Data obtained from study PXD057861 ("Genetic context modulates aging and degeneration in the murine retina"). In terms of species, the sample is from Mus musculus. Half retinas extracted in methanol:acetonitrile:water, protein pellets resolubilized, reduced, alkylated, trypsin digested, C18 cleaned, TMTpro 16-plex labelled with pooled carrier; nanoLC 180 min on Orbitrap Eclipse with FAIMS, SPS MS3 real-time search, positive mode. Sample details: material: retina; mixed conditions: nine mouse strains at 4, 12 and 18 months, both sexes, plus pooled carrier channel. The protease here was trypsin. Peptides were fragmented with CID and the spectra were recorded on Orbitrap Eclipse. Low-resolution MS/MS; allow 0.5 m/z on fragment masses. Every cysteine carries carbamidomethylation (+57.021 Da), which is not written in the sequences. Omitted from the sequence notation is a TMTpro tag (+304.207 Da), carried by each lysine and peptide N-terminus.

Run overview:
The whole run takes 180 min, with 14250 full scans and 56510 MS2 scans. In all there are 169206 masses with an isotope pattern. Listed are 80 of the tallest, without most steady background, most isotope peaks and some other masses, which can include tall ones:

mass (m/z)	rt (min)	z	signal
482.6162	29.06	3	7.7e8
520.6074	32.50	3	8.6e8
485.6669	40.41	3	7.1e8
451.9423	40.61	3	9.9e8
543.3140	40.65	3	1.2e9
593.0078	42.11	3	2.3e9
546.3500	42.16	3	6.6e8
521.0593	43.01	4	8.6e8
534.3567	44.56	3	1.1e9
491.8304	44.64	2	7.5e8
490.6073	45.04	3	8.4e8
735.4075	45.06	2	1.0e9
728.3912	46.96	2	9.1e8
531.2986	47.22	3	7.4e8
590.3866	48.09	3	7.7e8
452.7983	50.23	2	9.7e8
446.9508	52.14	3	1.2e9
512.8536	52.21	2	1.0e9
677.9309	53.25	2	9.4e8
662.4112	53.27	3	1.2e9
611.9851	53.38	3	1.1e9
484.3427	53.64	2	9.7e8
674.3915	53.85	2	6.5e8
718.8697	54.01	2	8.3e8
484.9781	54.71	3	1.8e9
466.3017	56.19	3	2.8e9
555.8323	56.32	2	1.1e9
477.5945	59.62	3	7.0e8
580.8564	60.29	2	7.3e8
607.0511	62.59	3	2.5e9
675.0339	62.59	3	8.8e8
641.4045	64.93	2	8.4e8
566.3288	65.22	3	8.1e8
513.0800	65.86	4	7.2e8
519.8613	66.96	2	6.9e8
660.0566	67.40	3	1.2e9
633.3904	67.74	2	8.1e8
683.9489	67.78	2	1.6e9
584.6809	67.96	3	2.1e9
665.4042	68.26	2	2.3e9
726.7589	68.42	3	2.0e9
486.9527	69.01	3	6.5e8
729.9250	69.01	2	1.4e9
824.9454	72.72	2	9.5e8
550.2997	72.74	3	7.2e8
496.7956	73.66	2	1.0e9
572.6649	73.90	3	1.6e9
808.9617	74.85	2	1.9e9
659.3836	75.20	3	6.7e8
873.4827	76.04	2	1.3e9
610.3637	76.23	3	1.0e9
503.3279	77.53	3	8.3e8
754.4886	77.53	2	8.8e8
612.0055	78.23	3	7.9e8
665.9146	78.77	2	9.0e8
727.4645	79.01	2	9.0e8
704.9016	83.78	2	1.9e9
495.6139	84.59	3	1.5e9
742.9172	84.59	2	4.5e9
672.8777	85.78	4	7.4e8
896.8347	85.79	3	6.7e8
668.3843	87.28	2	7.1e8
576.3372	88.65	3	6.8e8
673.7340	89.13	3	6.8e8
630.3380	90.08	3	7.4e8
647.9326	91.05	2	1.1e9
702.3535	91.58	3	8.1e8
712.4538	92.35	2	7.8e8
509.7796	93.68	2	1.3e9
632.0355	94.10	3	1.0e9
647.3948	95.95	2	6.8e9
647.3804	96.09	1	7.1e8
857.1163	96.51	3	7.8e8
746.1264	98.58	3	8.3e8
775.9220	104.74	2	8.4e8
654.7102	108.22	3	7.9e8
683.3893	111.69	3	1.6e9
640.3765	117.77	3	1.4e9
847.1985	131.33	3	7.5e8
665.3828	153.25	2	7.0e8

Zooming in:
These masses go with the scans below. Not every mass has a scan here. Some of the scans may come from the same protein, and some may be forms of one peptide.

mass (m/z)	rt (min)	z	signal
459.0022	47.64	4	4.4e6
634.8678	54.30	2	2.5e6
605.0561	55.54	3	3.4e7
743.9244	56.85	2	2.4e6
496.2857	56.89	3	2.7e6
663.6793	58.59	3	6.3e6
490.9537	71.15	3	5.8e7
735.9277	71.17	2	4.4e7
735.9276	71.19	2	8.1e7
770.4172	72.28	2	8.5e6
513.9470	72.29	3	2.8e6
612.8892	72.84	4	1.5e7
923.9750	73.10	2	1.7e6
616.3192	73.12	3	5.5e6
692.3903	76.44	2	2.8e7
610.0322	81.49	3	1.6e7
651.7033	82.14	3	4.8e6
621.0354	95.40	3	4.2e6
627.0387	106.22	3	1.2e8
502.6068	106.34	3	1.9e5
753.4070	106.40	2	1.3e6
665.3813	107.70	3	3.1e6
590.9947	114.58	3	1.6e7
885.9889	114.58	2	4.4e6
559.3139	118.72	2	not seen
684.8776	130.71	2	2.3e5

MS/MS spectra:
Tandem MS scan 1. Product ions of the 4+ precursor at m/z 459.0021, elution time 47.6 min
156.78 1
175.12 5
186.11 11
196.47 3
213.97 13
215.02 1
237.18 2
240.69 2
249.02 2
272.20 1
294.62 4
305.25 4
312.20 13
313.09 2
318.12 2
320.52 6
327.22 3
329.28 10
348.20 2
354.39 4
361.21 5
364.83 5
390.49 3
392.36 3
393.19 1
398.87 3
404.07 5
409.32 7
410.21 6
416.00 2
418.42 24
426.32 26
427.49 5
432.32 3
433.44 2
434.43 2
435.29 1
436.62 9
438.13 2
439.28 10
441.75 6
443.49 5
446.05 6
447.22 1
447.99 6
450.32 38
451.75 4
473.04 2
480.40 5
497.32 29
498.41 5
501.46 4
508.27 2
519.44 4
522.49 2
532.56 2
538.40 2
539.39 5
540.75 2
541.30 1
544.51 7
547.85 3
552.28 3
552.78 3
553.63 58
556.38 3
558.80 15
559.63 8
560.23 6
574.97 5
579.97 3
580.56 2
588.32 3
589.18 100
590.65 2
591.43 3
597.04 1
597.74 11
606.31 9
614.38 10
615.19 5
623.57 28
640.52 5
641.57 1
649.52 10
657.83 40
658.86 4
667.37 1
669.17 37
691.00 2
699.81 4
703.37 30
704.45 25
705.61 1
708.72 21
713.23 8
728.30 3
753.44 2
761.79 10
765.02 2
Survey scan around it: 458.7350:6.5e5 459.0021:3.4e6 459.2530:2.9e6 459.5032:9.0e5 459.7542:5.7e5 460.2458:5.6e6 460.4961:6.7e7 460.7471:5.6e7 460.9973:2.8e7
Matched peaks:
175.12 y1 +R
312.20 y2 +H
426.32 y3 +N
213.97 y3++
497.32 y4 +A
329.28 y5++ +C
728.30 y6 +A
614.38 y10++
657.83 y11++ +S
439.28 y11+++
708.72 y12++ +T
418.42 b1 +L
519.44 b2 +T
606.31 b3 +S
553.63 b7++
589.18 b8++ +A
669.17 b9++ +C
761.79 b11++ +AN
427.49 y3 isotope
498.41 y4 isotope
Candidate peptides: {"LTSFRPVACANHR": "99%"}

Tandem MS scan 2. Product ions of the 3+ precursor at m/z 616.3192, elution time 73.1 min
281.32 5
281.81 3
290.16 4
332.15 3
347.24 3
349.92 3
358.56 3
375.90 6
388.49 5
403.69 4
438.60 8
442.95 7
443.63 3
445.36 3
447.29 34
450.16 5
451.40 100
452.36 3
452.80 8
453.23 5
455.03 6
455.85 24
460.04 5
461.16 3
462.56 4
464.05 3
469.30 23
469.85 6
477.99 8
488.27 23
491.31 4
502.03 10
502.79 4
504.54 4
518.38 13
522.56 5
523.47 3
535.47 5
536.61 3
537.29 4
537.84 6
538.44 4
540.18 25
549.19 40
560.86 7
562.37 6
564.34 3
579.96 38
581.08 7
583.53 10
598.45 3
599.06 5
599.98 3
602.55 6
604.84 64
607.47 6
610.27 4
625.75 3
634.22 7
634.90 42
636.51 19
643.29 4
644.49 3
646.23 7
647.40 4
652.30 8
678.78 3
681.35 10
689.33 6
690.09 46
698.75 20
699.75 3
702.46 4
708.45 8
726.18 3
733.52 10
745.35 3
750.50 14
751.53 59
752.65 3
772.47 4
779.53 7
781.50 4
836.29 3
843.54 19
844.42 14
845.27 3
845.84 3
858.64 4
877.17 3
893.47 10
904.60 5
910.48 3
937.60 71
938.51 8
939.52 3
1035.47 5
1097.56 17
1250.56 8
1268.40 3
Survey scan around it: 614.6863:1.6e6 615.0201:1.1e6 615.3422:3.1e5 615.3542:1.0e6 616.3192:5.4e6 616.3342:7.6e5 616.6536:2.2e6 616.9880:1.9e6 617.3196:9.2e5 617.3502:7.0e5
Matched peaks:
451.40 y1 +K
636.51 y3 +GQ
750.50 y4 +N
910.48 y5 +C
455.85 y5++
537.29 b2 +TM
751.53 b4 +DV
937.60 b5 +W
469.30 b5++
1097.56 b6 +C
634.90 b8++ +NG
698.75 b9++ +Q
1250.56 b8-H2O
690.09 b9-H2O++
549.19 y6++ or b6++
733.52 y4-NH3 or b4-H2O
452.36 y1 isotope
752.65 b4 isotope
938.51 b5 isotope
Candidate peptides: {"TMDVWCNGQK": "99%"}

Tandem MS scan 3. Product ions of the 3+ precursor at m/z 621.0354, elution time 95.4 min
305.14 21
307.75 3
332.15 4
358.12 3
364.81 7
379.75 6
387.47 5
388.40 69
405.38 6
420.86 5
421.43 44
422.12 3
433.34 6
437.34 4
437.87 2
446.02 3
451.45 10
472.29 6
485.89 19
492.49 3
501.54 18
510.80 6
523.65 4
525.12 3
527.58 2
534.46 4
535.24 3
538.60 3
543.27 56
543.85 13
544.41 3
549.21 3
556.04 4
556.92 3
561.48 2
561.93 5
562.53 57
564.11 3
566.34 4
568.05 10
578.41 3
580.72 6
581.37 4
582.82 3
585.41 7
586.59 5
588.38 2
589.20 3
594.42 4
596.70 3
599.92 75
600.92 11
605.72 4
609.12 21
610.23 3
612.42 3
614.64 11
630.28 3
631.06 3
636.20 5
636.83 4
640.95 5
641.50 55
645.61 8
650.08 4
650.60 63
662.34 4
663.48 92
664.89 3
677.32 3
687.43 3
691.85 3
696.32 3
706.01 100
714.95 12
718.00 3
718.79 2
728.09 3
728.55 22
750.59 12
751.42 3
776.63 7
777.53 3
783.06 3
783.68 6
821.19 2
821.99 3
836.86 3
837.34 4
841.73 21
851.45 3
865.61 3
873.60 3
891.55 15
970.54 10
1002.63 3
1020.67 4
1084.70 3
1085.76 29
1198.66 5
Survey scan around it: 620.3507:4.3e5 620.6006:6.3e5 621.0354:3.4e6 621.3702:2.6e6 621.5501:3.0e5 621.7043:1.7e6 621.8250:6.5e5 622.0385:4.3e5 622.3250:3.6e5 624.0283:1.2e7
Matched peaks:
451.45 y1 +K
562.53 y2 +E[-18.0106]
663.48 y3 +T
776.63 y4 +L
891.55 y5 +D
1020.67 y6 +E
501.54 b2 +PV
614.64 b3 +I
728.55 b4 +N
841.73 b5 +I
421.43 b5++
970.54 b6 +E
485.89 b6++
1085.76 b7 +D
543.27 b7++
599.92 b8++ +L
650.60 b9++ +T
706.01 b10++ +E[-18.0106]
641.50 b9-H2O++
777.53 y4 isotope
Candidate peptides: {"PVINIEDLTE[-18.0106]K": "75%", "PVINIEDLT[-18.0106]EK": "10%"}
These differ only in where the modification sits.

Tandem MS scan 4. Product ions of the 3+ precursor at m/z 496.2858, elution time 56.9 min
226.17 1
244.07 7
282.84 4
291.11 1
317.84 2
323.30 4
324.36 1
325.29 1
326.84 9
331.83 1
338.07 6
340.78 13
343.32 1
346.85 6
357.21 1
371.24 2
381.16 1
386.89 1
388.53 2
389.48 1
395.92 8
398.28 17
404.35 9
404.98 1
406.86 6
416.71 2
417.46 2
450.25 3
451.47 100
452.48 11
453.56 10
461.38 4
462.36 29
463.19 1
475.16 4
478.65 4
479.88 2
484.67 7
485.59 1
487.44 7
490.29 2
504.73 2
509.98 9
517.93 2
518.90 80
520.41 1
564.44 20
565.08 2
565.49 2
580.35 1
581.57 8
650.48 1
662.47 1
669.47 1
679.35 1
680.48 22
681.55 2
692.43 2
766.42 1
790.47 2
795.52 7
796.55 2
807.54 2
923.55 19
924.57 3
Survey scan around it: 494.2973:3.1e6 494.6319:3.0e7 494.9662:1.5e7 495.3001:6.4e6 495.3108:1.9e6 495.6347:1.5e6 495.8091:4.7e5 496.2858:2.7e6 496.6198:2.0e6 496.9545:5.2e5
Matched peaks:
451.47 y1 +K
564.44 y2 +L
282.84 y2++
346.85 y3++ +Q
807.54 y4 +D
404.35 y4++
680.48 b3 +M[+15.9949]EV
340.78 b3++
795.52 b4 +D
398.28 b4++
923.55 b5 +Q
462.36 b5++
509.98 b6-H2O++ or y6-NH3++
452.48 y1 isotope
681.55 b3 isotope
796.55 b4 isotope
924.57 b5 isotope
Candidate peptides: {"M[+15.9949]EVDQLK": "99%"}

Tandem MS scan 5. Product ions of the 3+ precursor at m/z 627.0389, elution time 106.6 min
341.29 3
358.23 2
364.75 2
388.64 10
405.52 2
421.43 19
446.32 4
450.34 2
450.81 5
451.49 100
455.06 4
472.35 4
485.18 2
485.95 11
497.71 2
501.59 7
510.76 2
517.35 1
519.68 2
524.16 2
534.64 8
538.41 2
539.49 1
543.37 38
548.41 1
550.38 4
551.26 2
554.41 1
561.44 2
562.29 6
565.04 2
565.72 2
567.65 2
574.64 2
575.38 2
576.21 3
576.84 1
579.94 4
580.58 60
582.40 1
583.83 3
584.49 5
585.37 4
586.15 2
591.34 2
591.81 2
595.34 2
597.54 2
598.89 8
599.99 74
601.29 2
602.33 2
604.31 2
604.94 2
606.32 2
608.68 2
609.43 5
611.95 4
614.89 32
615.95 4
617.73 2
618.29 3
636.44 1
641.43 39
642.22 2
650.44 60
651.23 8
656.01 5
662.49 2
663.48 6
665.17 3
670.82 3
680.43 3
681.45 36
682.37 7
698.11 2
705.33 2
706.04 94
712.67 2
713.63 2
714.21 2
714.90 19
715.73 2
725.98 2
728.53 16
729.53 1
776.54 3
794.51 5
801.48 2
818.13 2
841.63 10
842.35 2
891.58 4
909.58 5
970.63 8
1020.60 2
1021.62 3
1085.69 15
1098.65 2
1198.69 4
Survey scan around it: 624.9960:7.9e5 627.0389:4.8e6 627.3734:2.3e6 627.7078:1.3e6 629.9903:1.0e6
Matched peaks:
451.49 y1 +K
580.58 y2 +E
681.45 y3 +T
794.51 y4 +L
909.58 y5 +D
728.53 b4
841.63 b5 +I
421.43 b5++
970.63 b6 +E
485.95 b6++
1085.69 b7 +D
543.37 b7++
1198.69 b8 +L
599.99 b8++
650.44 b9++ +T
714.90 b10++ +E
663.48 y3-H2O
776.54 y4-H2O
534.64 b7-H2O++
641.43 b9-H2O++
706.04 b10-H2O++
682.37 y3 isotope
729.53 b4 isotope
Candidate peptides: {"PVINIEDLTEK": "99%"}

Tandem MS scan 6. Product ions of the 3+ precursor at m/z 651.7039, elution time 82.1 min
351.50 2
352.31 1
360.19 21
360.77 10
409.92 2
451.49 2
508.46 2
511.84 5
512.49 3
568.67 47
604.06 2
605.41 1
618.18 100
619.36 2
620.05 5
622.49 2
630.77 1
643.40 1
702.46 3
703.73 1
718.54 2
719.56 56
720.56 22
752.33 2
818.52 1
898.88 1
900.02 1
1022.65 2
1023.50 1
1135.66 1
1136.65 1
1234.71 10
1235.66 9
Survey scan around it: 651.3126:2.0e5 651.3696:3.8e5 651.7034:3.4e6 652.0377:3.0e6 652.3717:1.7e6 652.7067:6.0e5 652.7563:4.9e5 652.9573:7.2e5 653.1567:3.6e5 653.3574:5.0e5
Matched peaks:
451.49 y1 +K
508.46 y2 +G
719.56 y4 +PN
360.19 y4++
1022.65 b6
511.84 b6++
1135.66 b7 +L
568.67 b7++
1234.71 b8 +V
618.18 b8++
720.56 y4 isotope
1023.50 b6 isotope
1235.66 b8 isotope
Candidate peptides: {"QTEMVELVPNGK": "99%"}

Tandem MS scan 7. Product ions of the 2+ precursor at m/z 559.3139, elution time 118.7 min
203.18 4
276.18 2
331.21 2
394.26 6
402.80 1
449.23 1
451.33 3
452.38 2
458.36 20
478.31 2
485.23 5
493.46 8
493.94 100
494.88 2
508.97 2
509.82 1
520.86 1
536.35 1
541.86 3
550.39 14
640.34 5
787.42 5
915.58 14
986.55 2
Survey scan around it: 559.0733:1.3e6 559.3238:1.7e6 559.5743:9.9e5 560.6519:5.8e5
Matched peaks: none
Candidate peptides: unknown

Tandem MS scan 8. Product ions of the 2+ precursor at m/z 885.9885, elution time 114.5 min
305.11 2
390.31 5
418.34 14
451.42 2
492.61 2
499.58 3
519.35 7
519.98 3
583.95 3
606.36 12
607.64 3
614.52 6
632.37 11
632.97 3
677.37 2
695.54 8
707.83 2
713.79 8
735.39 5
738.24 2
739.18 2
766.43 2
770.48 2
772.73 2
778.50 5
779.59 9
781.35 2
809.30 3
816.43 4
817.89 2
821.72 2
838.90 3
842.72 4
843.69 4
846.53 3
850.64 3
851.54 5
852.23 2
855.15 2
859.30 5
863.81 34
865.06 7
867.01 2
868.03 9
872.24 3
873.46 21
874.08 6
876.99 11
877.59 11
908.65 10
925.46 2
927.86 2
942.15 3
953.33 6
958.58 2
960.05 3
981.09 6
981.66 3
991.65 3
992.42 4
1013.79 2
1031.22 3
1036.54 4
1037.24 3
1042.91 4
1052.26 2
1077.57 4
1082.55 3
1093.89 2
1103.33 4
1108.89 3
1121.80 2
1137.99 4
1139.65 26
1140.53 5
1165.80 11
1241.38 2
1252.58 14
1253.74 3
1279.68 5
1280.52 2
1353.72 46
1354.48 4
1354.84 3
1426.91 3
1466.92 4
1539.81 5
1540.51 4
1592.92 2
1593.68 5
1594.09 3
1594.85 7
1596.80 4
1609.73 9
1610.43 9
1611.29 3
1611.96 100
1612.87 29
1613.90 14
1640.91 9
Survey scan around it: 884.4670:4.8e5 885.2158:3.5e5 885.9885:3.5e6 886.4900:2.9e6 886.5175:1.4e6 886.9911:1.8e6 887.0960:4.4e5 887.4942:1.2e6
Matched peaks:
606.36 y5
735.39 y6 +E
863.81 y7 +Q
992.42 y8 +E
1139.65 y9 +F
1252.58 y10 +I
1353.72 y11 +T
418.34 b1 +L
519.35 b2 +T
632.37 b3 +I
779.59 b4 +F
908.65 b5 +E
1036.54 b6 +Q
1165.80 b7 +E
1279.68 b8 +N
1426.91 b9 +F
1539.81 b10 +L
1596.80 b11 +G
846.53 y7-NH3
614.52 b3-H2O
390.31 a1
876.99 precursor-H2O++
1140.53 y9 isotope
1253.74 y10 isotope
1280.52 b8 isotope
Candidate peptides: {"LTIFEQENFLGR": "99%"}

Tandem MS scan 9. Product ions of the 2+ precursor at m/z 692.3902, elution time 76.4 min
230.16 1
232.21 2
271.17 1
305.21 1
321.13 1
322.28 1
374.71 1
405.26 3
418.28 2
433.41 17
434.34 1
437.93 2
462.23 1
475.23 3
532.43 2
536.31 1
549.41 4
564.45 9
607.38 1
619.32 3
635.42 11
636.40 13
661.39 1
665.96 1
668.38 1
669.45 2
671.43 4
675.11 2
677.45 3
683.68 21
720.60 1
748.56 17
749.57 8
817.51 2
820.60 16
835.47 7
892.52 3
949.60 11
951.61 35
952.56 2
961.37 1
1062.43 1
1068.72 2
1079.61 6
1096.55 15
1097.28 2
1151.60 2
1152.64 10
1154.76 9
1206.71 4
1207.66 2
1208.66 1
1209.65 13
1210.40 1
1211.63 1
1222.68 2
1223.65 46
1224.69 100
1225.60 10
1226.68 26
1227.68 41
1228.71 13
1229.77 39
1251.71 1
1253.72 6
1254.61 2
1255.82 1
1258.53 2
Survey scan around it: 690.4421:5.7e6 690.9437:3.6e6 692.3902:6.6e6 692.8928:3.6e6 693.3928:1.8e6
Matched peaks:
549.41 y5
636.40 y6 +S
820.60 y8 +AI
951.61 y9 +M
433.41 b1 +Q
564.45 b2 +M
635.42 b3 +A
748.56 b4 +I
835.47 b5 +S
892.52 b6 +G
949.60 b7 +G
1096.55 b8 +F
1209.65 b9 +I
619.32 y6-NH3
1079.61 b8-NH3
405.26 a1
1068.72 a8
683.68 precursor-H2O++
434.34 b1 isotope
952.56 y9 isotope
Candidate peptides: {"QMAISGGFIR": "99%"}

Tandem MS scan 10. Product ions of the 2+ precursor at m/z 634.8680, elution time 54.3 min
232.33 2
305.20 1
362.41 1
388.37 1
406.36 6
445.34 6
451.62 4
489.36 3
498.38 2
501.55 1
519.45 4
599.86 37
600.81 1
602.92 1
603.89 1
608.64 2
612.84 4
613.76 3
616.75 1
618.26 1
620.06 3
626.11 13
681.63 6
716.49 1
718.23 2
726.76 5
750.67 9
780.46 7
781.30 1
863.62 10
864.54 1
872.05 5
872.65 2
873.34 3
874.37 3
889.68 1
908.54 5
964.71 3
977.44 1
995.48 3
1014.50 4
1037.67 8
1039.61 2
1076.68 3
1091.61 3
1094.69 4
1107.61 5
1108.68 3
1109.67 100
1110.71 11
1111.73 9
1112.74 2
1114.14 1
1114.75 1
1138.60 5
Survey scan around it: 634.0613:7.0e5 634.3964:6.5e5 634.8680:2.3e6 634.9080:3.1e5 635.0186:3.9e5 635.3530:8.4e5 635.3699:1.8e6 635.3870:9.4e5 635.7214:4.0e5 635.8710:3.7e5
Matched peaks:
489.36 y4
863.62 y7 +FQV
406.36 b1 +T
681.63 b3 +FQ
780.46 b4 +V
908.54 b5 +Q
995.48 b6 +S
1094.69 b7 +V
1076.68 b7-H2O
626.11 precursor-H2O++
781.30 b4 isotope
864.54 y7 isotope
Candidate peptides: {"TFQVQSVR": "90%"}

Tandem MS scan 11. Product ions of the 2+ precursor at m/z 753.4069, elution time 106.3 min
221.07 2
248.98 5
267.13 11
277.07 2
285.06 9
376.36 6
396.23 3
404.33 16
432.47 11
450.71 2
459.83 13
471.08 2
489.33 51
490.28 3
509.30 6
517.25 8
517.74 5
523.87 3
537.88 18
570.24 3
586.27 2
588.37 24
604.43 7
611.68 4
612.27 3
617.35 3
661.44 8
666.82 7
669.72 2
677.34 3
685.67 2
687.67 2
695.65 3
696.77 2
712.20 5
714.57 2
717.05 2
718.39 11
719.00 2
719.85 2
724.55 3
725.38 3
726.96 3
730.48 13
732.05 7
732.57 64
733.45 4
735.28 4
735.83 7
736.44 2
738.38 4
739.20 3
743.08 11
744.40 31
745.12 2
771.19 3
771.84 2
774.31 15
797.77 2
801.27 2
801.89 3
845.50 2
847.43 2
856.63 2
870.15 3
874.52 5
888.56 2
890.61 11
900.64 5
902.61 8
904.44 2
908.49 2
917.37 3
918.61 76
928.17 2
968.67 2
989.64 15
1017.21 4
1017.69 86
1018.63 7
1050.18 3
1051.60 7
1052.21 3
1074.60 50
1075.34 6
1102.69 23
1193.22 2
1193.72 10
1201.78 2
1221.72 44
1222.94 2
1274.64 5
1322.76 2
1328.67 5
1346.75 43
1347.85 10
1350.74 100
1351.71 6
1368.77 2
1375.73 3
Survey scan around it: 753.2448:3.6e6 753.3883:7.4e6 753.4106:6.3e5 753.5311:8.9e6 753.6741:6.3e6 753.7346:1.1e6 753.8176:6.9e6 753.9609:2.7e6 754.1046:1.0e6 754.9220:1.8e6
Matched peaks:
285.06 y2 +EH
432.47 y3 +F
489.33 y4 +G
588.37 y5 +V
774.31 y6 +W
845.50 y7 +A
902.61 y8 +G
989.64 y9 +S
1102.69 y10 +L
404.33 b1 +V
604.43 b3 +LS
661.44 b4 +G
732.57 b5 +A
918.61 b6 +W
1017.69 b7 +V
1074.60 b8 +G
1221.72 b9 +F
1350.74 b10 +E
267.13 y2-H2O
714.57 b5-H2O
900.64 b6-H2O
376.36 a1
890.61 a6
1193.72 a9
744.40 precursor-H2O++
490.28 y4 isotope
733.45 b5 isotope
1018.63 b7 isotope
1351.71 b10 isotope
Candidate peptides: {"VLSGAWVGFEH": "99%"}

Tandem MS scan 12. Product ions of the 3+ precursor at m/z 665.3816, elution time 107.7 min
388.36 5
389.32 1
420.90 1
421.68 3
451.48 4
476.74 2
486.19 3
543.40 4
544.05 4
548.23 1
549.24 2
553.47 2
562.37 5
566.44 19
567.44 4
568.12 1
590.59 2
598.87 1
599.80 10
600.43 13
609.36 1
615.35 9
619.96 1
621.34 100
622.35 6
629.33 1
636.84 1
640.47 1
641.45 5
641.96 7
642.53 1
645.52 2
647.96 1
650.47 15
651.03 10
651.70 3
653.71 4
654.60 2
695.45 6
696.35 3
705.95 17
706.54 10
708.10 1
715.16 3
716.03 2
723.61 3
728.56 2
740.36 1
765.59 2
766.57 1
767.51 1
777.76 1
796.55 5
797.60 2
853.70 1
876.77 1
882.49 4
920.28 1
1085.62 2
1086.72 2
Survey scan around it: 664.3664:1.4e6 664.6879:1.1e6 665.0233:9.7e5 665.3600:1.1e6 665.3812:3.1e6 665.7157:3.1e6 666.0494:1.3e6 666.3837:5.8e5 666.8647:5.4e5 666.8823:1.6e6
Compared with scan 5, this peptide measures about 115.03 Da heavier. Recurring here: scan 5's b4, b7++, b8++, b9++ and b10++. Shifted by that mass: that scan's y1 to 566.44 (y2 here), y2 to 695.45 (y3 here), y3 to 796.55 (y4 here).
Matched peaks:
566.44 y2 +KD
695.45 y3 +E
796.55 y4 +T
728.56 b4
543.40 b7++ +IED
599.80 b8++ +L
650.47 b9++ +T
715.16 b10++ +E
621.34 b11+++ +K
641.45 b9-H2O++
705.95 b10-H2O++
567.44 y2 isotope
696.35 y3 isotope
797.60 y4 isotope
Candidate peptides: {"PVINIEDLTEKD": "85%"}

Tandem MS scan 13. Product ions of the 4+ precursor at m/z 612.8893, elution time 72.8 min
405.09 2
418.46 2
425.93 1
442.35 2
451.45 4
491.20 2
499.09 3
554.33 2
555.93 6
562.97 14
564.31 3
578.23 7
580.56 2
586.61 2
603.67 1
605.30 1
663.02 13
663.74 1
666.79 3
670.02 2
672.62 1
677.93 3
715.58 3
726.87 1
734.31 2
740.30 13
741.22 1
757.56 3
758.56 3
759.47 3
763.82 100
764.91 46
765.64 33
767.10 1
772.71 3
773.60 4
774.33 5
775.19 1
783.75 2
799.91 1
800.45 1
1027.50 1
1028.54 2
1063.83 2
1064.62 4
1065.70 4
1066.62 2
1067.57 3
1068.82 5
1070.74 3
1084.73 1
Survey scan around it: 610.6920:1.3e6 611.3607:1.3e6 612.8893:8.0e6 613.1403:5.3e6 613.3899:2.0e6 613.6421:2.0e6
Matched peaks:
451.45 y1 +K
562.97 y4++ +QLK
670.02 y6++ +VD
555.93 b4++
663.02 b6++ +VD
783.75 b8++ +QL
Candidate peptides: {"LKMEVDQLKK": "99%"}

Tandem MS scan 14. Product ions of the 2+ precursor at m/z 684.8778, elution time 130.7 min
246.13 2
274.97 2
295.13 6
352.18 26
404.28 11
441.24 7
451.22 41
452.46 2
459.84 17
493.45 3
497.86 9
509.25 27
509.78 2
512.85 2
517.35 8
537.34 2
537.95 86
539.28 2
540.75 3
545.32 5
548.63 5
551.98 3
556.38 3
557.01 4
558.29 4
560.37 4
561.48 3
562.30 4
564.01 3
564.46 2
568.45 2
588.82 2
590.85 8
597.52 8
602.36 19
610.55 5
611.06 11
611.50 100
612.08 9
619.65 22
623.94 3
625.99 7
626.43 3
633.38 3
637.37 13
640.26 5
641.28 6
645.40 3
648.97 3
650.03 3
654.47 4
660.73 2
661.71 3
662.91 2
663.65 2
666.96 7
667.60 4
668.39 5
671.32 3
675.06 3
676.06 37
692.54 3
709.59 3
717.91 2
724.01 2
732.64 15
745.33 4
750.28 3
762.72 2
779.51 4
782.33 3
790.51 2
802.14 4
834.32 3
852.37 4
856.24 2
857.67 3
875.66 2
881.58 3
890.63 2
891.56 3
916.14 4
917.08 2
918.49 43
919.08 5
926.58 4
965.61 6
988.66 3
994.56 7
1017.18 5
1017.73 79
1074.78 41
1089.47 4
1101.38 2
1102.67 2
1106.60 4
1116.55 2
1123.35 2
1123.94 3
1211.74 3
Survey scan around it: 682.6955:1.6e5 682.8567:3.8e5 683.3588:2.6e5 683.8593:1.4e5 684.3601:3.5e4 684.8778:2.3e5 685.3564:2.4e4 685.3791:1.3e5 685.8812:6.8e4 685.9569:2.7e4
Compared with scan 11, this peptide measures about 137.06 Da lighter. Shared peaks include that scan's b1, b5, b6, b7 and b8. Moved by the same mass: that scan's y3 to 295.13 (y2 here), y4 to 352.18 (y3 here), y5 to 451.22 (y4 here), y6 to 637.37 (y5 here), y9 to 852.37 (y8 here).
Matched peaks:
295.13 y2 +FE
352.18 y3 +G
451.22 y4 +V
637.37 y5 +W
852.37 y8 +SGA
404.28 b1 +V
517.35 b2 +L
732.64 b5 +SGA
918.49 b6 +W
1017.73 b7 +V
1074.78 b8 +G
676.06 precursor-H2O++
Candidate peptides: {"VLSGAWVGFE": "99%"}

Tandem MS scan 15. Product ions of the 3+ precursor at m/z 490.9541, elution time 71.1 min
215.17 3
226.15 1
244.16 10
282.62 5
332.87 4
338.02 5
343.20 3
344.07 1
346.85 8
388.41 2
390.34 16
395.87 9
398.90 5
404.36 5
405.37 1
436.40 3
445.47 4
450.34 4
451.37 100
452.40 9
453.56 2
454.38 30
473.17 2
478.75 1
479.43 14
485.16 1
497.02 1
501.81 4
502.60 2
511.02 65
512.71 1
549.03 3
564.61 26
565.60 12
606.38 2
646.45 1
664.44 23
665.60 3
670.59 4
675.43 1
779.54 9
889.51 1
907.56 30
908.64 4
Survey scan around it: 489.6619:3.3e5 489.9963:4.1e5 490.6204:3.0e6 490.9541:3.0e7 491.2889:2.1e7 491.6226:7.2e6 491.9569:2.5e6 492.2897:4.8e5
Relative to scan 4, this peptide measures about 16.00 Da lighter. The peaks in common include scan 4's y1, y2, y3++ and y4++. Moved by the same mass, divided by the ion's charge: that scan's b3 to 664.44, b4 to 779.54, b4++ to 390.34, b5 to 907.56.
Matched peaks:
451.37 y1 +K
564.61 y2 +L
346.85 y3++ +Q
404.36 y4++ +D
436.40 b1 +M
664.44 b3 +EV
779.54 b4 +D
390.34 b4++
907.56 b5 +Q
511.02 b6++ +L
501.81 b6-H2O++
452.40 y1 isotope
565.60 y2 isotope
665.60 b3 isotope
908.64 b5 isotope
Candidate peptides: {"MEVDQLK": "99%"}

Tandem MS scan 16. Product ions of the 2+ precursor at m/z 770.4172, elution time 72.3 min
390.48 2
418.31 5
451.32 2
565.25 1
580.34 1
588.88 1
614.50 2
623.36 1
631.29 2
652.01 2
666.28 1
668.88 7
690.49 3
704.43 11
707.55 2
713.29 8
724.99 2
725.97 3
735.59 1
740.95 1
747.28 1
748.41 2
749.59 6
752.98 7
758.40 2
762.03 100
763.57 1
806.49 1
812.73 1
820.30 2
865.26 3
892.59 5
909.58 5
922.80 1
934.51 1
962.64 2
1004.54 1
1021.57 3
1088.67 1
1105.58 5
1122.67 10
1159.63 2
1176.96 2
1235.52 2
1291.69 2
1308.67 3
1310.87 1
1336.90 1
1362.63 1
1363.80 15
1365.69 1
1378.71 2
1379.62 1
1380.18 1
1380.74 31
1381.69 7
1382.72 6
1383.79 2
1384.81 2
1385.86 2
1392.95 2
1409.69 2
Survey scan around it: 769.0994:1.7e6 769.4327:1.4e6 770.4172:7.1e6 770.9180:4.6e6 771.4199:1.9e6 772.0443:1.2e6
Matched peaks:
631.29 y6
1021.57 y9 +SFR
1122.67 y10 +T
418.31 b1 +L
909.58 b5
668.88 b9++
704.43 b10++ +A
892.59 b5-NH3
390.48 a1
1308.67 a9
Candidate peptides: {"LTSFRPVACAN": "99%"}

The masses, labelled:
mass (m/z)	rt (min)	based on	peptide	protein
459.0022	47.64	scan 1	LTSFRPVACANHR	Cryba4
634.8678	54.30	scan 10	TFQVQSVR	Cryba4
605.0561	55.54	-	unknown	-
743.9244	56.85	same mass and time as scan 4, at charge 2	M[+15.9949]EVDQLK	Gngt1
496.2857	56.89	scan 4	M[+15.9949]EVDQLK	Gngt1
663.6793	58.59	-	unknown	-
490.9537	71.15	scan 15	MEVDQLK	Gngt1
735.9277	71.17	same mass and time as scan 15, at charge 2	MEVDQLK	Gngt1
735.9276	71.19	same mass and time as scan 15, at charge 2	MEVDQLK	Gngt1
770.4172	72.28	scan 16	LTSFRPVACAN	Cryba4
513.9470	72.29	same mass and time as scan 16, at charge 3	LTSFRPVACAN	Cryba4
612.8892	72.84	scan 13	LKMEVDQLKK	Gngt1
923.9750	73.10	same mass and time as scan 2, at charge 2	TMDVWCNGQK	Faim
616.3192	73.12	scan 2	TMDVWCNGQK	Faim
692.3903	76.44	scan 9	QMAISGGFIR	Snap25
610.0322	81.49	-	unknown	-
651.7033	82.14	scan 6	QTEMVELVPNGK	Slc38a3
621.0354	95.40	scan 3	PVINIEDLTE[-18.0106]K (site uncertain)	Gngt1
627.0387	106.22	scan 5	PVINIEDLTEK	Gngt1
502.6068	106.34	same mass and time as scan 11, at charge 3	VLSGAWVGFEH	Cryba4
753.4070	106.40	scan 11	VLSGAWVGFEH	Cryba4
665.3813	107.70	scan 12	PVINIEDLTEKD	Gngt1
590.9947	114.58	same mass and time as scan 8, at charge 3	LTIFEQENFLGR	Cryba4
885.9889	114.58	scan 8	LTIFEQENFLGR	Cryba4
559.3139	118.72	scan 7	unknown	-
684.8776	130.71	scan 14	VLSGAWVGFE	Cryba4

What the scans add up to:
- Scans 1, 8, 10, 11, 14 and 16: 6 peptides of Beta-crystallin A4 (Cryba4, Q9JJV0). These scans cover residues 49-59, 91-103, 107-118 and 185-192 of its 196 residues.
- Scans 3, 4, 5, 12, 13 and 15: 4 peptides of Guanine nucleotide-binding protein G(T) subunit gamma-T1 (Gngt1, Q61012). These scans cover residues 2-13 and 15-24 of its 74 residues.